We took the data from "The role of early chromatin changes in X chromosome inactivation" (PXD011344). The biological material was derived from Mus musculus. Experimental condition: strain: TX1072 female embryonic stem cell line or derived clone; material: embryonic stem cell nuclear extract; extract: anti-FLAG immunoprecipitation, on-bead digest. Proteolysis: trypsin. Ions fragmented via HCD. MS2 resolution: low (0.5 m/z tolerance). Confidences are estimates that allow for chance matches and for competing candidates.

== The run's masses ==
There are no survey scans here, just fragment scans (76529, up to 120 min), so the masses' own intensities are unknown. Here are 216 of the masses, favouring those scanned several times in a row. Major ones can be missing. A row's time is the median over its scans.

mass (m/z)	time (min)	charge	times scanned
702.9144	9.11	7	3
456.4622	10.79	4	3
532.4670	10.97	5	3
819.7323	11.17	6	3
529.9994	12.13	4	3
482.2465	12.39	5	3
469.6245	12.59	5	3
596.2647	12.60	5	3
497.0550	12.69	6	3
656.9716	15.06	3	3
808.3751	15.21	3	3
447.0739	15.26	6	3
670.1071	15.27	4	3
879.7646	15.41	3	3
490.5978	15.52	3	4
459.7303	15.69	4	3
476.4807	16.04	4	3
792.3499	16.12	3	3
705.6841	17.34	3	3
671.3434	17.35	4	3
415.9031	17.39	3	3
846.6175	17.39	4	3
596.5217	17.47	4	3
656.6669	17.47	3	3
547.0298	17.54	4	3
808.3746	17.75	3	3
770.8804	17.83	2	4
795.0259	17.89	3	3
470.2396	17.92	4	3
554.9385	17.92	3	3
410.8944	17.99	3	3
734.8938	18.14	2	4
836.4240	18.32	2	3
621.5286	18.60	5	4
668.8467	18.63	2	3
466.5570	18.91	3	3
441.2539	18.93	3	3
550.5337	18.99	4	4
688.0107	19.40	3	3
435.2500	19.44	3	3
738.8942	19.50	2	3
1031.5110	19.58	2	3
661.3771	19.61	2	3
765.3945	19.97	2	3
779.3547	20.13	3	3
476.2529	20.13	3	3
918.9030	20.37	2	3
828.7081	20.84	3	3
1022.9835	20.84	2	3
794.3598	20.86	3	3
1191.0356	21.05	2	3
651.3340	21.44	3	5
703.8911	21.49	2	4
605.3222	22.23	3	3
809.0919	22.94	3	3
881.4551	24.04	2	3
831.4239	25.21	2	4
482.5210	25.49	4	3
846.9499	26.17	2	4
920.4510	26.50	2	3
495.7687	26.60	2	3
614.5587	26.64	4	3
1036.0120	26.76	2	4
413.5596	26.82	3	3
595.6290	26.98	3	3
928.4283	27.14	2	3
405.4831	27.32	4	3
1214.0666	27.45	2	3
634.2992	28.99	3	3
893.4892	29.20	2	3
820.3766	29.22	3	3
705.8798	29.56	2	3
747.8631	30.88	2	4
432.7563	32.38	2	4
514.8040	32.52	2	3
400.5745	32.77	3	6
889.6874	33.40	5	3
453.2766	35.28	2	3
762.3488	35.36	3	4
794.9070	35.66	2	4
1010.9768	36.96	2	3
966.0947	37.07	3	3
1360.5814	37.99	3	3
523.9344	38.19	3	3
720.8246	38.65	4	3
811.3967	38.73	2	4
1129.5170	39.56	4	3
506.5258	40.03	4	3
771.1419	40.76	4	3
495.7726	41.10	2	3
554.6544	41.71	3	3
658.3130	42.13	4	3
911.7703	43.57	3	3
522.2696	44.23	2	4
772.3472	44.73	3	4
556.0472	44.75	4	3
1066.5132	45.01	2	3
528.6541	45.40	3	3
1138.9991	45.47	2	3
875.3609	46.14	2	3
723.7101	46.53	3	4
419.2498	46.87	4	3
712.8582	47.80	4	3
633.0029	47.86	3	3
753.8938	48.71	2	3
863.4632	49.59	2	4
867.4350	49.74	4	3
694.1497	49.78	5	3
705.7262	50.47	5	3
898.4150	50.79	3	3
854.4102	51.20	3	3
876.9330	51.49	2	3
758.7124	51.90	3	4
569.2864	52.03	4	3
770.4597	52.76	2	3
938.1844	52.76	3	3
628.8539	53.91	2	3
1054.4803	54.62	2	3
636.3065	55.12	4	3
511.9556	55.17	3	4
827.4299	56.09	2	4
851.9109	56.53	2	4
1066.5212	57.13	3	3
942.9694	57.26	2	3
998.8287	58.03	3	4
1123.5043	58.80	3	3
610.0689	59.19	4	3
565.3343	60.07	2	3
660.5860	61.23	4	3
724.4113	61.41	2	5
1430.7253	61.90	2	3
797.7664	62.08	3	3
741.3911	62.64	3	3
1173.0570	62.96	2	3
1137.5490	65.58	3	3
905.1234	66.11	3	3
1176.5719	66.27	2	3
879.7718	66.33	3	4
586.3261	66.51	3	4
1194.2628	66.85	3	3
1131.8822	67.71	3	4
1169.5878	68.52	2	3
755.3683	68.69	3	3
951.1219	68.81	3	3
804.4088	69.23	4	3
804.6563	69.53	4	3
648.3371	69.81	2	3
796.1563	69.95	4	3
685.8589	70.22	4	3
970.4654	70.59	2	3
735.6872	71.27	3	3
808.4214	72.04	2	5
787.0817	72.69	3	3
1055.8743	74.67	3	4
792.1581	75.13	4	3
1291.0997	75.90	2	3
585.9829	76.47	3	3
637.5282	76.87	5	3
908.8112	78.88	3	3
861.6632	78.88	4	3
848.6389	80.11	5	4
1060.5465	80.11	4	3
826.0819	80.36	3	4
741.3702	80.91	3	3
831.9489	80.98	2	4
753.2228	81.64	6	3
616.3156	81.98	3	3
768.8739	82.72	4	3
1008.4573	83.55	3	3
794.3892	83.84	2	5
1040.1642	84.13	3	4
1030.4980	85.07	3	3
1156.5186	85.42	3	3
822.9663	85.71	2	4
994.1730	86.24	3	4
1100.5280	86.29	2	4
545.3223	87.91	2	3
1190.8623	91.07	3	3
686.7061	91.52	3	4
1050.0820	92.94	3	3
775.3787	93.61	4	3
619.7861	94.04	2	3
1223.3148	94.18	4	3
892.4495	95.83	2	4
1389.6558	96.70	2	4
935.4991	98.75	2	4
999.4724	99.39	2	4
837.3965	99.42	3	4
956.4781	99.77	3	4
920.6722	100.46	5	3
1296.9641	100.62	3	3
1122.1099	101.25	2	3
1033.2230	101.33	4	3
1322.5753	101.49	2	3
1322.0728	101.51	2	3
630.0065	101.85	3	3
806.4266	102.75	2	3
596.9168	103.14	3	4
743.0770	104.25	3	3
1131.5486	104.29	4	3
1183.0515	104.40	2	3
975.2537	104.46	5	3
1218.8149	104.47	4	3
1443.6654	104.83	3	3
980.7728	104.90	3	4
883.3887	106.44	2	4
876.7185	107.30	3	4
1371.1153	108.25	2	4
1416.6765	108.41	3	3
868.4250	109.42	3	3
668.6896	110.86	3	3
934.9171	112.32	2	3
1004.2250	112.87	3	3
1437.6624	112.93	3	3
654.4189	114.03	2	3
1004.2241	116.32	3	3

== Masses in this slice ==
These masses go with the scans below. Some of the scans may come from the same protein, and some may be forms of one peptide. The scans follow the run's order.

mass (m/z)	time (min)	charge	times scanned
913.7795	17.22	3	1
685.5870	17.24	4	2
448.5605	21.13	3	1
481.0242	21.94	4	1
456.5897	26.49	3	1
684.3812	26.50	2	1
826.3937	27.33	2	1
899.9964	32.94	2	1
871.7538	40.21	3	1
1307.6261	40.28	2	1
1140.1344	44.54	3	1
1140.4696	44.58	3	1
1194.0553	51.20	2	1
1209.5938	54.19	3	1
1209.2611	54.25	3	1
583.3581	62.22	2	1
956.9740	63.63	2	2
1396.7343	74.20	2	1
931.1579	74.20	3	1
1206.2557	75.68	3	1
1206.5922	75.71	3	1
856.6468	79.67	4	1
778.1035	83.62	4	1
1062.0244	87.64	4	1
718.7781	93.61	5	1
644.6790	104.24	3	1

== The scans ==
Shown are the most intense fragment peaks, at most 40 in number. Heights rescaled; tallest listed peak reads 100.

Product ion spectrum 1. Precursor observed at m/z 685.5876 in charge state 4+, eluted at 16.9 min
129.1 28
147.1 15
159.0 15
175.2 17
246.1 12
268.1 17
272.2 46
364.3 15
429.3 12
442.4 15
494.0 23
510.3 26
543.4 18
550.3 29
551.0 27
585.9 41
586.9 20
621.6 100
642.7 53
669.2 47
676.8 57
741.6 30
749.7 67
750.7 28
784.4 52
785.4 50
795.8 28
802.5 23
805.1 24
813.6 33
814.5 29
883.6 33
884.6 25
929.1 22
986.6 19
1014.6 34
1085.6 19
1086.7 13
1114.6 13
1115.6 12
Identified fragments: 175.2 is y1; 246.1 is y2; 550.3 is y10++; 621.6 is y12++; 813.6 is y15++; 929.1 is y17++; 784.4 is b7; 883.6 is b8; 442.4 is b8++; 986.6 is b9; 494.0 is b9++; 1114.6 is b10; 749.7 is y14++ or b13++
Likeliest peptide: ALRDQAEVCQQQQAAPVDEAGREAR
Probability: 90%
Next best: none

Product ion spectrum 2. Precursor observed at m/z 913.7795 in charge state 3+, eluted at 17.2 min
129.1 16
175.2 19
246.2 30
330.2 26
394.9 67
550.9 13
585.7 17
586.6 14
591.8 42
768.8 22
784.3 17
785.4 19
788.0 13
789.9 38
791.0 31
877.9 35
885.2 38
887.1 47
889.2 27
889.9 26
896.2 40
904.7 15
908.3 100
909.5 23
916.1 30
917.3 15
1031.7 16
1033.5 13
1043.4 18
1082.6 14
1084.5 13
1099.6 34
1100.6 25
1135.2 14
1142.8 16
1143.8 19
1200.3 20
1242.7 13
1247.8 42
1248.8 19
Same neutral mass as scan 1, at another charge and at about the same time. Shared peaks include that scan's b7, y1 and y2.
Identified fragments: 175.2 is y1; 246.2 is y2; 330.2 is y6++; 394.9 is y7++; 1099.6 is y10; 877.9 is y16++; 1043.4 is y19++; 1142.8 is y21++; 1200.3 is y22++; 784.3 is b7; 1242.7 is b11; 785.4 is b14++; 1247.8 is b23++; 1082.6 is y10-NH3; 585.7 is y16+++ or y11++; 1100.6 is y10 isotope
Likeliest peptide: ALRDQAEVCQQQQAAPVDEAGREAR
Probability: 99%
Next best: none

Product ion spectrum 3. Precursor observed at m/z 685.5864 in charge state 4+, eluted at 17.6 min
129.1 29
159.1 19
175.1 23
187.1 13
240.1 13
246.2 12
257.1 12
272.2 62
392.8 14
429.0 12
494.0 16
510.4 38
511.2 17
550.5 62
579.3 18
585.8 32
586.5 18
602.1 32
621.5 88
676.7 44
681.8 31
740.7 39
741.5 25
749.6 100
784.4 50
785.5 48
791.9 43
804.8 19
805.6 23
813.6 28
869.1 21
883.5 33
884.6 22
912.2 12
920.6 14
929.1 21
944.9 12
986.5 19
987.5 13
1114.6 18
The same neutral mass as scan 2, in a different charge state and at about the same time. Recurring here: scan 2's b7, y1 and y2.
Identified fragments: 175.1 is y1; 246.2 is y2; 550.5 is y10++; 621.5 is y12++; 749.6 is y14++; 813.6 is y15++; 929.1 is y17++; 784.4 is b7; 392.8 is b7++; 883.5 is b8; 986.5 is b9; 494.0 is b9++; 1114.6 is b10; 884.6 is b8 isotope; 987.5 is b9 isotope
Likeliest peptide: ALRDQAEVCQQQQAAPVDEAGREAR
Probability: 90%
Next best: none

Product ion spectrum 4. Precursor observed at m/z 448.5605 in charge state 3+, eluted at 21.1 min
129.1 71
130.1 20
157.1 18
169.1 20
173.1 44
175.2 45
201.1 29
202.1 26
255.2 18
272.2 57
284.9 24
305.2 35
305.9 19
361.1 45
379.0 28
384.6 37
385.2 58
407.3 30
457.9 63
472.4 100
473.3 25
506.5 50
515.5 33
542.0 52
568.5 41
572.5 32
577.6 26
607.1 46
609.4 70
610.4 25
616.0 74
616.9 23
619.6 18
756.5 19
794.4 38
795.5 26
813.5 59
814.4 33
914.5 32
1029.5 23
Identified fragments: 175.2 is y1; 272.2 is y2; 385.2 is y3; 472.4 is y4; 609.4 is y5; 756.5 is y6; 379.0 is y6++; 813.5 is y7; 407.3 is y7++; 914.5 is y8; 457.9 is y8++; 1029.5 is y9; 515.5 is y9++; 572.5 is y10++; 616.0 is y11++; 201.1 is b2; 157.1 is y1-H2O; 255.2 is y2-NH3; 173.1 is a2; 473.3 is y4 isotope; 610.4 is y5 isotope; 814.4 is y7 isotope
Likeliest peptide: LSNDTGFHSLPR
Probability: 99%
Next best: none

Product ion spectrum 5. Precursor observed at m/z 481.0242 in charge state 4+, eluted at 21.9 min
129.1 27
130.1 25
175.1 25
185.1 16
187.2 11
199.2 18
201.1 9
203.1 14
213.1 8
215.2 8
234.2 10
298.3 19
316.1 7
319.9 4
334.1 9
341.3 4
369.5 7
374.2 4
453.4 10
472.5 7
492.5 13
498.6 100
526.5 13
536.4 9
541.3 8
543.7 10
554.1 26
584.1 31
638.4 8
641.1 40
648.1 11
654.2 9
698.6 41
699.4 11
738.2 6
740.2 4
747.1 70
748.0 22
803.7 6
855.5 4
Identified fragments: 234.2 is y2; 541.3 is y5; 638.4 is y6; 319.9 is y6++; 554.1 is y10++; 641.1 is y12++; 698.6 is y13++; 747.1 is y14++; 498.6 is y14+++; 803.7 is y15++; 536.4 is y15+++; 203.1 is b2; 316.1 is b3; 215.2 is b4++; 526.5 is b5; 129.1 is y1-H2O; 185.1 is b2-H2O; 298.3 is b3-H2O; 175.1 is a2
Likeliest peptide: TTLLPDSSPSRKPPPISK
Probability: 99%
Next best: none

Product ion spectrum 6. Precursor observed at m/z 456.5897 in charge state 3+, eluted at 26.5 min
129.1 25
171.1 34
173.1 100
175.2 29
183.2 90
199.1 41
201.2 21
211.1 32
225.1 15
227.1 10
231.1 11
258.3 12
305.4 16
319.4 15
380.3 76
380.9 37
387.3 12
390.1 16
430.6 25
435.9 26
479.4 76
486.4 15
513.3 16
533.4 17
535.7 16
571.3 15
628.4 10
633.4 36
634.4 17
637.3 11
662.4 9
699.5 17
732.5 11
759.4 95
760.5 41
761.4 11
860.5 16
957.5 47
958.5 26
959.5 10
Identified fragments: 175.2 is y1; 533.4 is y4; 662.4 is y5; 759.4 is y6; 380.3 is y6++; 860.5 is y7; 430.6 is y7++; 957.5 is y8; 479.4 is y8++; 535.7 is y9++; 390.1 is y10+++; 201.2 is b2; 305.4 is b6++; 387.3 is y3-NH3; 183.2 is b2-H2O; 173.1 is a2; 258.3 is y2-H2O or y4-H2O++; 760.5 is y6 isotope; 958.5 is y8 isotope
Likeliest peptide: SLPLPTPEEKTR
Probability: 99%
Next best: none

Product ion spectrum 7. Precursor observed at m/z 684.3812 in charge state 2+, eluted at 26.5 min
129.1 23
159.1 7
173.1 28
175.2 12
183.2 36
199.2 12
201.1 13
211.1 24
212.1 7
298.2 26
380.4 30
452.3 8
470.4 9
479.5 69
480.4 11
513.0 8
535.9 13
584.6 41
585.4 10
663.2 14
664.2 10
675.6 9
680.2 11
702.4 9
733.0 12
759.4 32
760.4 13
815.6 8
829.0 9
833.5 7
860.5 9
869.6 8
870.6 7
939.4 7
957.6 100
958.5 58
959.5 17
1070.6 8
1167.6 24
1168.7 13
The same neutral mass as scan 6, in a different charge state and at about the same time. Shared peaks include scan 6's b2, y1, y6, y6++, y7, y8, y8++ and y9++.
Identified fragments: 175.2 is y1; 759.4 is y6; 380.4 is y6++; 860.5 is y7; 957.6 is y8; 479.5 is y8++; 1070.6 is y9; 535.9 is y9++; 1167.6 is y10; 584.6 is y10++; 201.1 is b2; 298.2 is b3; 939.4 is y8-H2O; 470.4 is y8-H2O++; 183.2 is b2-H2O; 173.1 is a2; 675.6 is precursor-H2O++; 760.4 is y6 isotope; 958.5 is y8 isotope; 1168.7 is y10 isotope
Likeliest peptide: SLPLPTPEEKTR
Probability: 99%
Next best: none

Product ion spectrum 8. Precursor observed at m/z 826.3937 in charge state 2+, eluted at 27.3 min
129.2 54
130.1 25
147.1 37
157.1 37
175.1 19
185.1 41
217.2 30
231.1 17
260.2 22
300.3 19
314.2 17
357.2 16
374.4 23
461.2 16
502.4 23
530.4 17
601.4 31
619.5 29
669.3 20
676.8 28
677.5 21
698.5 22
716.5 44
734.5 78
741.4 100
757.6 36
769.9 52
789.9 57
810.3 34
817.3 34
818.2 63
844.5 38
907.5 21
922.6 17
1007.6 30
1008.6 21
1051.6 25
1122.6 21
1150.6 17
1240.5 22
Identified fragments: 147.1 is y1; 260.2 is y2; 374.4 is y3; 502.4 is y4; 601.4 is y5; 716.5 is y6; 844.5 is y7; 1007.6 is y8; 1122.6 is y9; 619.5 is y10++; 676.8 is y11++; 734.5 is y12++; 769.9 is y13++; 185.1 is b2; 300.3 is b3; 530.4 is b5; 1051.6 is b9; 1150.6 is b10; 129.2 is y1-H2O; 357.2 is y3-NH3; 698.5 is y6-H2O; 157.1 is a2; 817.3 is precursor-H2O++; 1008.6 is y8 isotope
Likeliest peptide: LADDDDYKDVQNLK
Probability: 99%
Next best: none

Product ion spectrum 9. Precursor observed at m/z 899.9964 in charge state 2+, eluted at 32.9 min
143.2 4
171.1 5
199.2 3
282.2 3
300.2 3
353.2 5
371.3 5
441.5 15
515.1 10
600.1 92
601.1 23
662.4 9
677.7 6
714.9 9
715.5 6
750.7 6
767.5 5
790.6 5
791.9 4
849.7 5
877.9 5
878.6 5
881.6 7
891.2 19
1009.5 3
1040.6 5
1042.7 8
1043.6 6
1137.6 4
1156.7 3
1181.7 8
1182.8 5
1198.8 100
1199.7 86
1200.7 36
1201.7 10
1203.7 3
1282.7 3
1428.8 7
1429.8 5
Identified fragments: 662.4 is y6; 790.6 is y7; 1040.6 is y9; 1203.7 is y10; 1428.8 is y12; 714.9 is y12++; 750.7 is y13++; 849.7 is y15++; 199.2 is b2; 300.2 is b3; 371.3 is b4; 1009.5 is b9; 1137.6 is b10; 282.2 is b3-H2O; 353.2 is b4-H2O; 878.6 is b8-H2O; 171.1 is a2; 891.2 is precursor-H2O++; 1429.8 is y12 isotope
Likeliest peptide: TPTAPQYHLKPSAFLK
Probability: 90%
Next best: none

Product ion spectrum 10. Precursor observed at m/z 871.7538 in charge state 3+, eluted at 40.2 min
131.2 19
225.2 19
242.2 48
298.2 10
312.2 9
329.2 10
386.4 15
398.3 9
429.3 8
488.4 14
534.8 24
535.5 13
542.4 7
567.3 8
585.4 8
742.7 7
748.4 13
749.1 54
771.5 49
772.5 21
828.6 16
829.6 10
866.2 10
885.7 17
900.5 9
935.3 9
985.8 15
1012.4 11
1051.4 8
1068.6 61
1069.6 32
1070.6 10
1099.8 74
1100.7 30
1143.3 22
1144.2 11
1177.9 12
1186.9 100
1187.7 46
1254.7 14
Identified fragments: 488.4 is y4; 771.5 is y7; 386.4 is y7++; 900.5 is y8; 1068.6 is y10; 534.8 is y10++; 1254.7 is y12; 885.7 is y17++; 935.3 is y18++; 985.8 is y19++; 1051.4 is y20++; 1099.8 is y21++; 1143.3 is y22++; 1186.9 is y23++; 242.2 is b2; 329.2 is b3; 585.4 is y5-H2O; 225.2 is b2-NH3; 312.2 is b3-NH3; 398.3 is b4-H2O; 866.2 is precursor-H2O+++; 772.5 is y7 isotope; 1069.6 is y10 isotope
Likeliest peptide: IQSSPMTVISEGEGEPAEPADNKAR
Probability: 99%
Next best: none

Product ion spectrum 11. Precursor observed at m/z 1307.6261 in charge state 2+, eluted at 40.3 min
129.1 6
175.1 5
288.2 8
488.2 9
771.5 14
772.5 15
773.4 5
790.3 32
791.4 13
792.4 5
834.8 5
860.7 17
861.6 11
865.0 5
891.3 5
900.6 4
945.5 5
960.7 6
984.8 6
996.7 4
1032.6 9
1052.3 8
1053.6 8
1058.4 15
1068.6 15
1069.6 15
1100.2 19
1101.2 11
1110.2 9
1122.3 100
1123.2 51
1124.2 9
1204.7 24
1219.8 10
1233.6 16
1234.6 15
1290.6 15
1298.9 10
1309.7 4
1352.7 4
Identified fragments: 175.1 is y1; 488.2 is y4; 771.5 is y7; 900.6 is y8; 1068.6 is y10
Likeliest peptide: IQSSPMTVISEGEGEPAEPADNKAR selected as M+1
Probability: 60%
Next best: none

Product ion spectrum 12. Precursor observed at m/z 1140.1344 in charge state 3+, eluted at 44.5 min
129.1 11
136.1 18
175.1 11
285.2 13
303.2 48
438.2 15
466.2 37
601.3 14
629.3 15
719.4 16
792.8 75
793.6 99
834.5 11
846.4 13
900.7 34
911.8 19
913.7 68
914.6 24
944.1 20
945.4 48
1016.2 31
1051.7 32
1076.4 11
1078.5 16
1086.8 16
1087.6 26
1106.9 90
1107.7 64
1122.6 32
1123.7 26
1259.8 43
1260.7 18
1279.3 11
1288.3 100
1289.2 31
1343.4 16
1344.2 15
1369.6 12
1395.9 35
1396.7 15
Identified fragments: 719.4 is y6; 834.5 is y7; 1078.5 is y9; 1369.6 is y11; 900.7 is y15++; 944.1 is y16++; 1016.2 is y18++; 1051.7 is y19++; 1086.8 is y20++; 1259.8 is y23++; 1288.3 is y24++; 1395.9 is y26++; 175.1 is b2; 466.2 is b4; 629.3 is b5; 1106.9 is b21++; 129.1 is y1-H2O; 1279.3 is y24-H2O++; 1343.4 is y25-H2O++; 438.2 is a4; 285.2 is b3-H2O or y2-H2O; 303.2 is y2 or b3; 601.3 is y5-NH3 or a5; 136.1 is Imm-Y
Likeliest peptide: SSQYYSQGPTFAAGSSPCDDYQDEDTEADRK
Probability: 98%
Next best: none

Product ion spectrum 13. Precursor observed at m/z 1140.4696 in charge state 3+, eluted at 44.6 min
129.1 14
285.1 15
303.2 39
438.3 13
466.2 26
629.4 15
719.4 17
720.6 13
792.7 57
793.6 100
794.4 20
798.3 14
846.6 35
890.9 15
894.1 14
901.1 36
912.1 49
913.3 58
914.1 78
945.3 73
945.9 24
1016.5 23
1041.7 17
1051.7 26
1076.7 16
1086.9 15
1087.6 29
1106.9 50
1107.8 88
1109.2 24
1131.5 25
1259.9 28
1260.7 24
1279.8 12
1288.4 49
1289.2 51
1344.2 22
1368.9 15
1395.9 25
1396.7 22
Identified fragments: 719.4 is y6; 1051.7 is y19++; 1086.9 is y20++; 1259.9 is y23++; 1288.4 is y24++; 1395.9 is y26++; 466.2 is b4; 629.4 is b5; 1106.9 is b21++; 129.1 is y1-H2O; 438.3 is a4; 285.1 is b3-H2O or y2-H2O; 303.2 is y2 or b3
Likeliest peptide: SSQYYSQGPTFAAGSSPCDDYQDEDTEADRK selected as M+1
Probability: 60%
Next best: SSQYYSQGPTFAAGSSPCDDYQ(+0.98)DEDTEADRK [20%]

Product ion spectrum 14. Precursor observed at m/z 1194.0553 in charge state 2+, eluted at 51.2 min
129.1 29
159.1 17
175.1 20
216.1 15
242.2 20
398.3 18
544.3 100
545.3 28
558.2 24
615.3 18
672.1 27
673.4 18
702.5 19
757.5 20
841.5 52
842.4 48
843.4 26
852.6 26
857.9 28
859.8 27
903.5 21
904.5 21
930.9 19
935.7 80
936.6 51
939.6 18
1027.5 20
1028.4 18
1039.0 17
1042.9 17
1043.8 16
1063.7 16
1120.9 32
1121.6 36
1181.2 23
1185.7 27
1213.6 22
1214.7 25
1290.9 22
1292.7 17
Identified fragments: 544.3 is y5; 673.4 is y6; 841.5 is y8; 1213.6 is y12; 672.1 is y13++; 242.2 is b2; 129.1 is y1-H2O; 398.3 is b4-H2O; 939.6 is b9-H2O; 1027.5 is y10 or b10-NH3; 545.3 is y5 isotope
Likeliest peptide: IQSSPMTVISEGEGEPAEPADNK selected as M+1
Probability: 90%
Next best: none

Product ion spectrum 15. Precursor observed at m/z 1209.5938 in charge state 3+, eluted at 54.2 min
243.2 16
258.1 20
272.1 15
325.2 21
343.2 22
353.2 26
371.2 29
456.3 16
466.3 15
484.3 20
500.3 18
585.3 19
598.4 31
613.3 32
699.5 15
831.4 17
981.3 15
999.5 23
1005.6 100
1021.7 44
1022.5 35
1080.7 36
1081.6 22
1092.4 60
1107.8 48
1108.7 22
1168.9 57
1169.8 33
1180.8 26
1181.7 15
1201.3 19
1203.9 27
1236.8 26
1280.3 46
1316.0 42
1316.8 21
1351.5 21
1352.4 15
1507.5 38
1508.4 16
Identified fragments: 272.1 is y2; 598.4 is y5; 699.5 is y6; 1092.4 is y20++; 1236.8 is y23++; 1280.3 is y24++; 1316.0 is y25++; 1351.5 is y26++; 1507.5 is y29++; 1005.6 is y29+++; 258.1 is b3; 371.2 is b4; 484.3 is b5; 613.3 is b6; 353.2 is b4-H2O; 466.3 is b5-H2O; 343.2 is a4; 585.3 is a6; 456.3 is y8++ or a5
Likeliest peptide: EAGLLEPNTAASSSDPVDVSKEEGSDEVLTPTKPR selected as M+1
Probability: 50%
Next best: EAGLLEPN(+0.98)TAASSSDPVDVSKEEGSDEVLTPTKPR [25%]

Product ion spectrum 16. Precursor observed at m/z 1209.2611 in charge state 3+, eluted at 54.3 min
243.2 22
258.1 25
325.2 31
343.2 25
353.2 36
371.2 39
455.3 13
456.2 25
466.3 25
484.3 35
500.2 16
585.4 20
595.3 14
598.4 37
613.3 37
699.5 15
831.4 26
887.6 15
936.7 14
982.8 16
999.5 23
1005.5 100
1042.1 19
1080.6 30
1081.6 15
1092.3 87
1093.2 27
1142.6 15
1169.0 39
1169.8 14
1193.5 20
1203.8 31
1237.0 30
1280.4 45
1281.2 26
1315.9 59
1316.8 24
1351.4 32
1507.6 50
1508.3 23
Identified fragments: 598.4 is y5; 699.5 is y6; 936.7 is y17++; 1092.3 is y20++; 1193.5 is y22++; 1237.0 is y23++; 1280.4 is y24++; 1315.9 is y25++; 1351.4 is y26++; 1507.6 is y29++; 1005.5 is y29+++; 1142.6 is y33+++; 258.1 is b3; 371.2 is b4; 484.3 is b5; 613.3 is b6; 353.2 is b4-H2O; 466.3 is b5-H2O; 595.3 is b6-H2O; 343.2 is a4; 585.4 is a6; 456.2 is a5 or y8++; 999.5 is y29-H2O+++ or y29-NH3+++
Likeliest peptide: EAGLLEPNTAASSSDPVDVSKEEGSDEVLTPTKPR
Probability: 90%
Next best: none

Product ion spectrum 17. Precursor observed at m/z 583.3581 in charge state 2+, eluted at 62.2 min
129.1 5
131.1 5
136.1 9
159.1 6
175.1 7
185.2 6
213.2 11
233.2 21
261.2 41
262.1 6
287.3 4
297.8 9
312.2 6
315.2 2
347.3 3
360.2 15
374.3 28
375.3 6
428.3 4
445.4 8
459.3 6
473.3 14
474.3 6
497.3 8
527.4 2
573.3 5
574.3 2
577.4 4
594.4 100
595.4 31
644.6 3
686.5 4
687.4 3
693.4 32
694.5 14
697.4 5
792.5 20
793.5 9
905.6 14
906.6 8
Identified fragments: 175.1 is y1; 497.3 is y4; 594.4 is y5; 297.8 is y5++; 693.4 is y6; 347.3 is y6++; 792.5 is y7; 905.6 is y8; 261.2 is b2; 374.3 is b3; 473.3 is b4; 577.4 is y5-NH3; 233.2 is a2; 445.4 is a4; 375.3 is b3 isotope; 474.3 is b4 isotope; 595.4 is y5 isotope; 694.5 is y6 isotope; 793.5 is y7 isotope; 906.6 is y8 isotope
Likeliest peptide: LFLVVPPPQR
Probability: 99%
Next best: none

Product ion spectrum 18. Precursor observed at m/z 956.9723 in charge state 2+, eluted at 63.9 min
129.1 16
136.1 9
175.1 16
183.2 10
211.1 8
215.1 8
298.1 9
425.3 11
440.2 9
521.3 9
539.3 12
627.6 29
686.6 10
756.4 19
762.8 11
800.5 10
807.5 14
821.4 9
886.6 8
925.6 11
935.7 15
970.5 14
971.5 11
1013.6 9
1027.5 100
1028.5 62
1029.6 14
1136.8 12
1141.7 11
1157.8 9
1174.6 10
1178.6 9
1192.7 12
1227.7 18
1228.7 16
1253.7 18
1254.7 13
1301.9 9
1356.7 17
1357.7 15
Identified fragments: 175.1 is y1; 756.4 is y6; 1027.5 is y9; 1227.7 is y11; 1356.7 is y12; 800.5 is y15++; 686.6 is b7; 886.6 is b9; 440.2 is b5-H2O; 539.3 is b6-H2O; 215.1 is a2; 1028.5 is y9 isotope; 1228.7 is y11 isotope; 1357.7 is y12 isotope
Likeliest peptide: ELAGSVESLPSSPWNSPR
Probability: 90%
Next best: none

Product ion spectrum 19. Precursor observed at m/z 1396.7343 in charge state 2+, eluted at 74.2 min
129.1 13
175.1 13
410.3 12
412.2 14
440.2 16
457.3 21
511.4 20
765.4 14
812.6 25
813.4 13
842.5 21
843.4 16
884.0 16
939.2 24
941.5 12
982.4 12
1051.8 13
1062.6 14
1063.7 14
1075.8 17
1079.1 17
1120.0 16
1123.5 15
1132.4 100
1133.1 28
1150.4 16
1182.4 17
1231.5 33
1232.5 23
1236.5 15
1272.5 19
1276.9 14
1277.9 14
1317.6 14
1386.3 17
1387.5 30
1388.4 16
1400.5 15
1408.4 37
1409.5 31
Identified fragments: 175.1 is y1; 457.3 is y4; 842.5 is y8; 941.5 is y9; 1272.5 is y12; 1182.4 is b13; 1075.8 is b22++; 440.2 is y4-NH3; 412.2 is b5-H2O; 511.4 is b6-H2O or y5-NH3; 1132.4 is y22++ or b23++; 1387.5 is precursor-H2O++
Likeliest peptide: ALASSVPGATTLLSLHDSEVSLNAPANR selected as M+1
Probability: 90%
Next best: none

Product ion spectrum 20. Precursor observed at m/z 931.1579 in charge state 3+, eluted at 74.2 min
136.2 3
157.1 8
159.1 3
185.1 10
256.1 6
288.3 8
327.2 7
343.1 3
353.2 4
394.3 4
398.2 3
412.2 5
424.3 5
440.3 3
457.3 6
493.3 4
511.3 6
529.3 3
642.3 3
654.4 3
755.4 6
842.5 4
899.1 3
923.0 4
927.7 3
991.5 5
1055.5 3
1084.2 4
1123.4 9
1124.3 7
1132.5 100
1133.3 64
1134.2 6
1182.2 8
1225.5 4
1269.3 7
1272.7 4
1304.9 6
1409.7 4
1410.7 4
Identified fragments: 457.3 is y4; 642.3 is y6; 755.4 is y7; 842.5 is y8; 1272.7 is y12; 1409.7 is y13; 185.1 is b2; 256.1 is b3; 529.3 is b6; 440.3 is y4-NH3; 412.2 is b5-H2O; 1132.5 is y22++ or b23++; 1410.7 is y13 isotope
Likeliest peptide: ALASSVPGATTLLSLHDSEVSLNAPANR
Probability: 99%
Next best: none

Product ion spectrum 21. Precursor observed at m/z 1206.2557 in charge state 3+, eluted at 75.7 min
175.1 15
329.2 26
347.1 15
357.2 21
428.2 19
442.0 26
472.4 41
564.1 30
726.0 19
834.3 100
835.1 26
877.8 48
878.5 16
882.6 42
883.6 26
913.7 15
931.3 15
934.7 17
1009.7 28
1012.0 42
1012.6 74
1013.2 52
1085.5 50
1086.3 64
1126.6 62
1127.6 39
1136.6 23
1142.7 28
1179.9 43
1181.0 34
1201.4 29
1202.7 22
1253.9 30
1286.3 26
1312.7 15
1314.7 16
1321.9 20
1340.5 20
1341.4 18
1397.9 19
Identified fragments: 175.1 is y1; 472.4 is y4; 882.6 is y8; 442.0 is y8++; 1126.6 is y10; 564.1 is y10++; 1312.7 is y12; 834.3 is y16++; 877.8 is y17++; 1012.0 is y20++; 1085.5 is y21++; 1136.6 is y22++; 1179.9 is y23++; 1340.5 is y26++; 428.2 is b5-H2O; 357.2 is b4-H2O or y3-H2O; 883.6 is y8 isotope; 1127.6 is y10 isotope
Likeliest peptide: VSTSAFGSSNSSFSTFPTASPGSLGEPFPANKPSLR
Probability: 90%
Next best: none

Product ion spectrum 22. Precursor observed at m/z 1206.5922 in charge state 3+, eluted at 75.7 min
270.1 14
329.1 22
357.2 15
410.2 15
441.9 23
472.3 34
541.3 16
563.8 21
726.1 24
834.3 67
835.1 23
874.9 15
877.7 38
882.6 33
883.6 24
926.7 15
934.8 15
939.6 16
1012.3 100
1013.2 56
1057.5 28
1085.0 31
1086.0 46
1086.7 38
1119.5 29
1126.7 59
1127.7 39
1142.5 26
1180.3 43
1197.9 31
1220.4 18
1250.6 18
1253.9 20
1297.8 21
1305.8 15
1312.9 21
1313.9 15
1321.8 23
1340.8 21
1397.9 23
Identified fragments: 472.3 is y4; 882.6 is y8; 441.9 is y8++; 1126.7 is y10; 563.8 is y10++; 1312.9 is y12; 834.3 is y16++; 877.7 is y17++; 1012.3 is y20++; 1086.0 is y21++; 270.1 is b3-H2O or y2-H2O; 357.2 is b4-H2O or y3-H2O; 1127.7 is y10 isotope; 1313.9 is y12 isotope
Likeliest peptide: VSTSAFGSSNSSFSTFPTASPGSLGEPFPANKPSLR selected as M+1
Probability: 40%
Next best: none

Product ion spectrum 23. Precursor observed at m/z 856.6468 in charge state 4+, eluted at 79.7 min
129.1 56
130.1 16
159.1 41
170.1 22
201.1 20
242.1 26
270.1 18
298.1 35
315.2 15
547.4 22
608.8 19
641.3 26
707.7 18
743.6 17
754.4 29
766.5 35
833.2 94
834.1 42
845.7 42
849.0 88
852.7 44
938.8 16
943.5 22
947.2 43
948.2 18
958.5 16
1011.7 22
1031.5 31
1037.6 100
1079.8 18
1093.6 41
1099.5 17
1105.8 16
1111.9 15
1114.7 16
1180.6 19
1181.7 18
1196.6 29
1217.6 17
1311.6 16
Identified fragments: 641.3 is y5; 754.4 is y6; 1093.6 is y9; 547.4 is y9++; 1196.6 is y10; 1311.6 is y11; 947.2 is y16++; 1011.7 is y17++; 1037.6 is y26+++; 315.2 is b2; 608.8 is b10++; 766.5 is b12++; 943.5 is b15++; 1114.7 is b18++; 743.6 is b18+++; 129.1 is y1-H2O; 298.1 is b2-NH3; 1105.8 is b18-H2O++; 159.1 is Imm-W
Likeliest peptide: WKGFSEEHNTWEPEKNLDCPELISEFMK
Probability: 90%
Next best: none

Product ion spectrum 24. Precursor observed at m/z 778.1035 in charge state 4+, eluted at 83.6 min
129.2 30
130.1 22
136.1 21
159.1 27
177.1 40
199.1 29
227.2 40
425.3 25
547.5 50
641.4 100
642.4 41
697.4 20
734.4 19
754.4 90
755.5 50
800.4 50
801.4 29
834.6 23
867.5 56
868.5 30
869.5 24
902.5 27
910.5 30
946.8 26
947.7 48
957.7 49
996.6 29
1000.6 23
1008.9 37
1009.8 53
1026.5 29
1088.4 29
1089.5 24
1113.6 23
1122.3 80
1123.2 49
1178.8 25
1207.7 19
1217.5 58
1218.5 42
Compared with scan 23, this peptide measures about 314.17 Da lighter. Recurring here: scan 23's y5, y6, y9++ and y16++. Moved by the same mass, divided by the ion's charge: that scan's b18++ to 957.7 (b16++ here).
Identified fragments: 425.3 is y3; 641.4 is y5; 754.4 is y6; 867.5 is y7; 996.6 is y8; 547.5 is y9++; 946.8 is y16++; 902.5 is b8; 1088.4 is b9; 1217.5 is b10; 957.7 is b16++; 1008.9 is b17++; 1122.3 is b19++; 1178.8 is b20++; 129.2 is y1-H2O; 177.1 is a2; 159.1 is Imm-W; 642.4 is y5 isotope; 755.5 is y6 isotope; 868.5 is y7 isotope; 1089.5 is b9 isotope; 1218.5 is b10 isotope
Likeliest peptide: GFSEEHNTWEPEKNLDCPELISEFMK
Probability: 90%
Next best: none

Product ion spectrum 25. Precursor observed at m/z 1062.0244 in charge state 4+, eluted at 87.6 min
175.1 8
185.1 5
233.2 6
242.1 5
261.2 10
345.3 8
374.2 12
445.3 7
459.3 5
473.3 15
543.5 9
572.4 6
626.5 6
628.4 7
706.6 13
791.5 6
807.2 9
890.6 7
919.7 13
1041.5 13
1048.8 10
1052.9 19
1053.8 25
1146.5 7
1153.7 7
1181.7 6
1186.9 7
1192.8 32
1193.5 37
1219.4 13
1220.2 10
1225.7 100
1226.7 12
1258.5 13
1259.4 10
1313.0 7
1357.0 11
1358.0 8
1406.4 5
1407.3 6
Compared with scan 17, this peptide measures about 3079.37 Da heavier. The peaks in common include that scan's b2, b3, b4 and y1.
Identified fragments: 175.1 is y1; 345.3 is y3; 543.5 is y10++; 1258.5 is y35+++; 261.2 is b2; 374.2 is b3; 473.3 is b4; 572.4 is b5; 791.5 is b14++; 626.5 is y12-H3PO4++; 1052.9 is y30-H3PO4+++; 233.2 is a2; 445.3 is a4; 1192.8 is y34-H3PO4+++ or y33+++
Likeliest peptide: LFLVVPPPQRDFTAEPTENGSEAFPGVPS(+79.97)PTRAEGEAVR
Probability: 60%
Next best: LFLVVPPPQRDFTAEPTENGS(+79.97)EAFPGVPSPTRAEGEAVR [5%]

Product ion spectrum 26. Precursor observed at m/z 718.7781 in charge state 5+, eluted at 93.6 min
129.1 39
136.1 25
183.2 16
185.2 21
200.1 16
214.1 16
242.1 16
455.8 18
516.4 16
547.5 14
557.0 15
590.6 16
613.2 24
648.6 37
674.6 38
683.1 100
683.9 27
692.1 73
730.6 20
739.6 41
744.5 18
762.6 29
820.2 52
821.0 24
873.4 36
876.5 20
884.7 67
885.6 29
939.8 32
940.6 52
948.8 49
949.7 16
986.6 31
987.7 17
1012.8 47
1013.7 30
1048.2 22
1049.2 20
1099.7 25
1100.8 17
Identified fragments: 516.4 is y4; 744.5 is y6; 873.4 is y7; 986.6 is y8; 1099.7 is y9; 762.6 is y12++; 820.2 is y13++; 884.7 is y14++; 948.8 is y15++; 1012.8 is y17++; 1048.2 is y18++; 242.1 is b2; 648.6 is b11++; 692.1 is b12++; 129.1 is y1-H2O; 214.1 is a2; 613.2 is b10++ or y5-H2O; 876.5 is b7-NH3 or y23+++; 136.1 is Imm-Y; 987.7 is y8 isotope; 1100.8 is y9 isotope
Likeliest peptide: QLQKEHEAFLASLAGAQEDFNYLLELDKQIK
Probability: 99%
Next best: none

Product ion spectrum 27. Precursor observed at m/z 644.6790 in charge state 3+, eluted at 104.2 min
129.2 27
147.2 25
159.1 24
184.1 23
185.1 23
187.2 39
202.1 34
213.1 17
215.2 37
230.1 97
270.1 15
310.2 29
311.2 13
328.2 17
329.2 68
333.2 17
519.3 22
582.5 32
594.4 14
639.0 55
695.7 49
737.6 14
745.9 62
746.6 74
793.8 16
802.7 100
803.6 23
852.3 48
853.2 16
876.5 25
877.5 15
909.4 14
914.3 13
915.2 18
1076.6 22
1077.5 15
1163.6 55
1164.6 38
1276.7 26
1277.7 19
Identified fragments: 147.2 is y1; 333.2 is y2; 519.3 is y3; 876.5 is y6; 1076.6 is y8; 1163.6 is y9; 582.5 is y9++; 1276.7 is y10; 695.7 is y11++; 745.9 is y12++; 802.7 is y13++; 852.3 is y14++; 909.4 is y15++; 230.1 is b2; 329.2 is b3; 129.2 is y1-H2O; 213.1 is b2-NH3; 202.1 is a2; 159.1 is Imm-W; 877.5 is y6 isotope; 1077.5 is y8 isotope; 1164.6 is y9 isotope; 1277.7 is y10 isotope
Likeliest peptide: NDVLTLLSSINKDWWK
Probability: 99%
Next best: none

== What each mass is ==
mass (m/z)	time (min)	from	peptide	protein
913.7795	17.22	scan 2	ALRDQAEVCQQQQAAPVDEAGREAR	Spta1
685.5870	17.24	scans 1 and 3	ALRDQAEVCQQQQAAPVDEAGREAR	Spta1
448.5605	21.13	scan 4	LSNDTGFHSLPR	Nhsl1
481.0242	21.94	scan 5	TTLLPDSSPSRKPPPISK	Nhsl1
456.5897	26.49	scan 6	SLPLPTPEEKTR	Nhsl1
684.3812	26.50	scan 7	SLPLPTPEEKTR	Nhsl1
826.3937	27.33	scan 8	LADDDDYKDVQNLK	Spta1
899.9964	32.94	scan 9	TPTAPQYHLKPSAFLK	Nhsl1
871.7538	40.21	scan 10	IQSSPMTVISEGEGEPAEPADNKAR	Nhsl1
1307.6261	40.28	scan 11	IQSSPMTVISEGEGEPAEPADNKAR selected as M+1 (uncertain)	Nhsl1, if the peptide is right
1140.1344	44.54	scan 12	SSQYYSQGPTFAAGSSPCDDYQDEDTEADRK	Nhsl1
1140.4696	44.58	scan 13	SSQYYSQGPTFAAGSSPCDDYQDEDTEADRK selected as M+1 (uncertain)	Nhsl1, if the peptide is right
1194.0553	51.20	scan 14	IQSSPMTVISEGEGEPAEPADNK selected as M+1	Nhsl1
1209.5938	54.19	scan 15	EAGLLEPNTAASSSDPVDVSKEEGSDEVLTPTKPR selected as M+1 (only a guess)	Nhsl1, if the peptide is right
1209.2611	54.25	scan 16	EAGLLEPNTAASSSDPVDVSKEEGSDEVLTPTKPR	Nhsl1
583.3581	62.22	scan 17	LFLVVPPPQR	Nhsl1
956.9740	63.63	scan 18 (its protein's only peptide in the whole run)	ELAGSVESLPSSPWNSPR	Nav1 (rests on one peptide)
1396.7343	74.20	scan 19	ALASSVPGATTLLSLHDSEVSLNAPANR selected as M+1	Nhsl1
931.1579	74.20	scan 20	ALASSVPGATTLLSLHDSEVSLNAPANR	Nhsl1
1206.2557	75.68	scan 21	VSTSAFGSSNSSFSTFPTASPGSLGEPFPANKPSLR	Mcm3ap
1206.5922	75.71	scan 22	VSTSAFGSSNSSFSTFPTASPGSLGEPFPANKPSLR selected as M+1 (only a guess)	Mcm3ap, if the peptide is right
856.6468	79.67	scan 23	WKGFSEEHNTWEPEKNLDCPELISEFMK	Cbx5
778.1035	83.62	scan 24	GFSEEHNTWEPEKNLDCPELISEFMK	Cbx5
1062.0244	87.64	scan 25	LFLVVPPPQRDFTAEPTENGSEAFPGVPS(+79.97)PTRAEGEAVR (uncertain)	Nhsl1, if the peptide is right
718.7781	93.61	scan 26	QLQKEHEAFLASLAGAQEDFNYLLELDKQIK	Spta1
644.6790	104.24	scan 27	NDVLTLLSSINKDWWK	Spta1

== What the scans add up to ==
- Scans 1, 2, 3, 8, 26 and 27: 4 peptides of Spectrin alpha chain, erythrocytic 1 (Spta1, P08032). These scans cover residues 602-615, 955-979, 999-1014 and 2076-2106 of its 2415 residues.
- Scans 4, 5, 6, 7, 9, 10, 12, 14, 16, 17, 19 and 20: 10 peptides of NHS-like protein 1 (Nhsl1, Q8CAF4). These scans cover residues 130-160, 197-208, 320-331, 481-508, 1096-1111, 1169-1186, 1190-1199, 1308-1342 and 1508-1532 of its 1587 residues. Scans 11, 13, 15 and 25 may belong here too.
- Scans 23 and 24: 2 peptides of Chromobox protein homolog 5 (Cbx5, Q61686). These scans cover residues 41-68 of its 191 residues.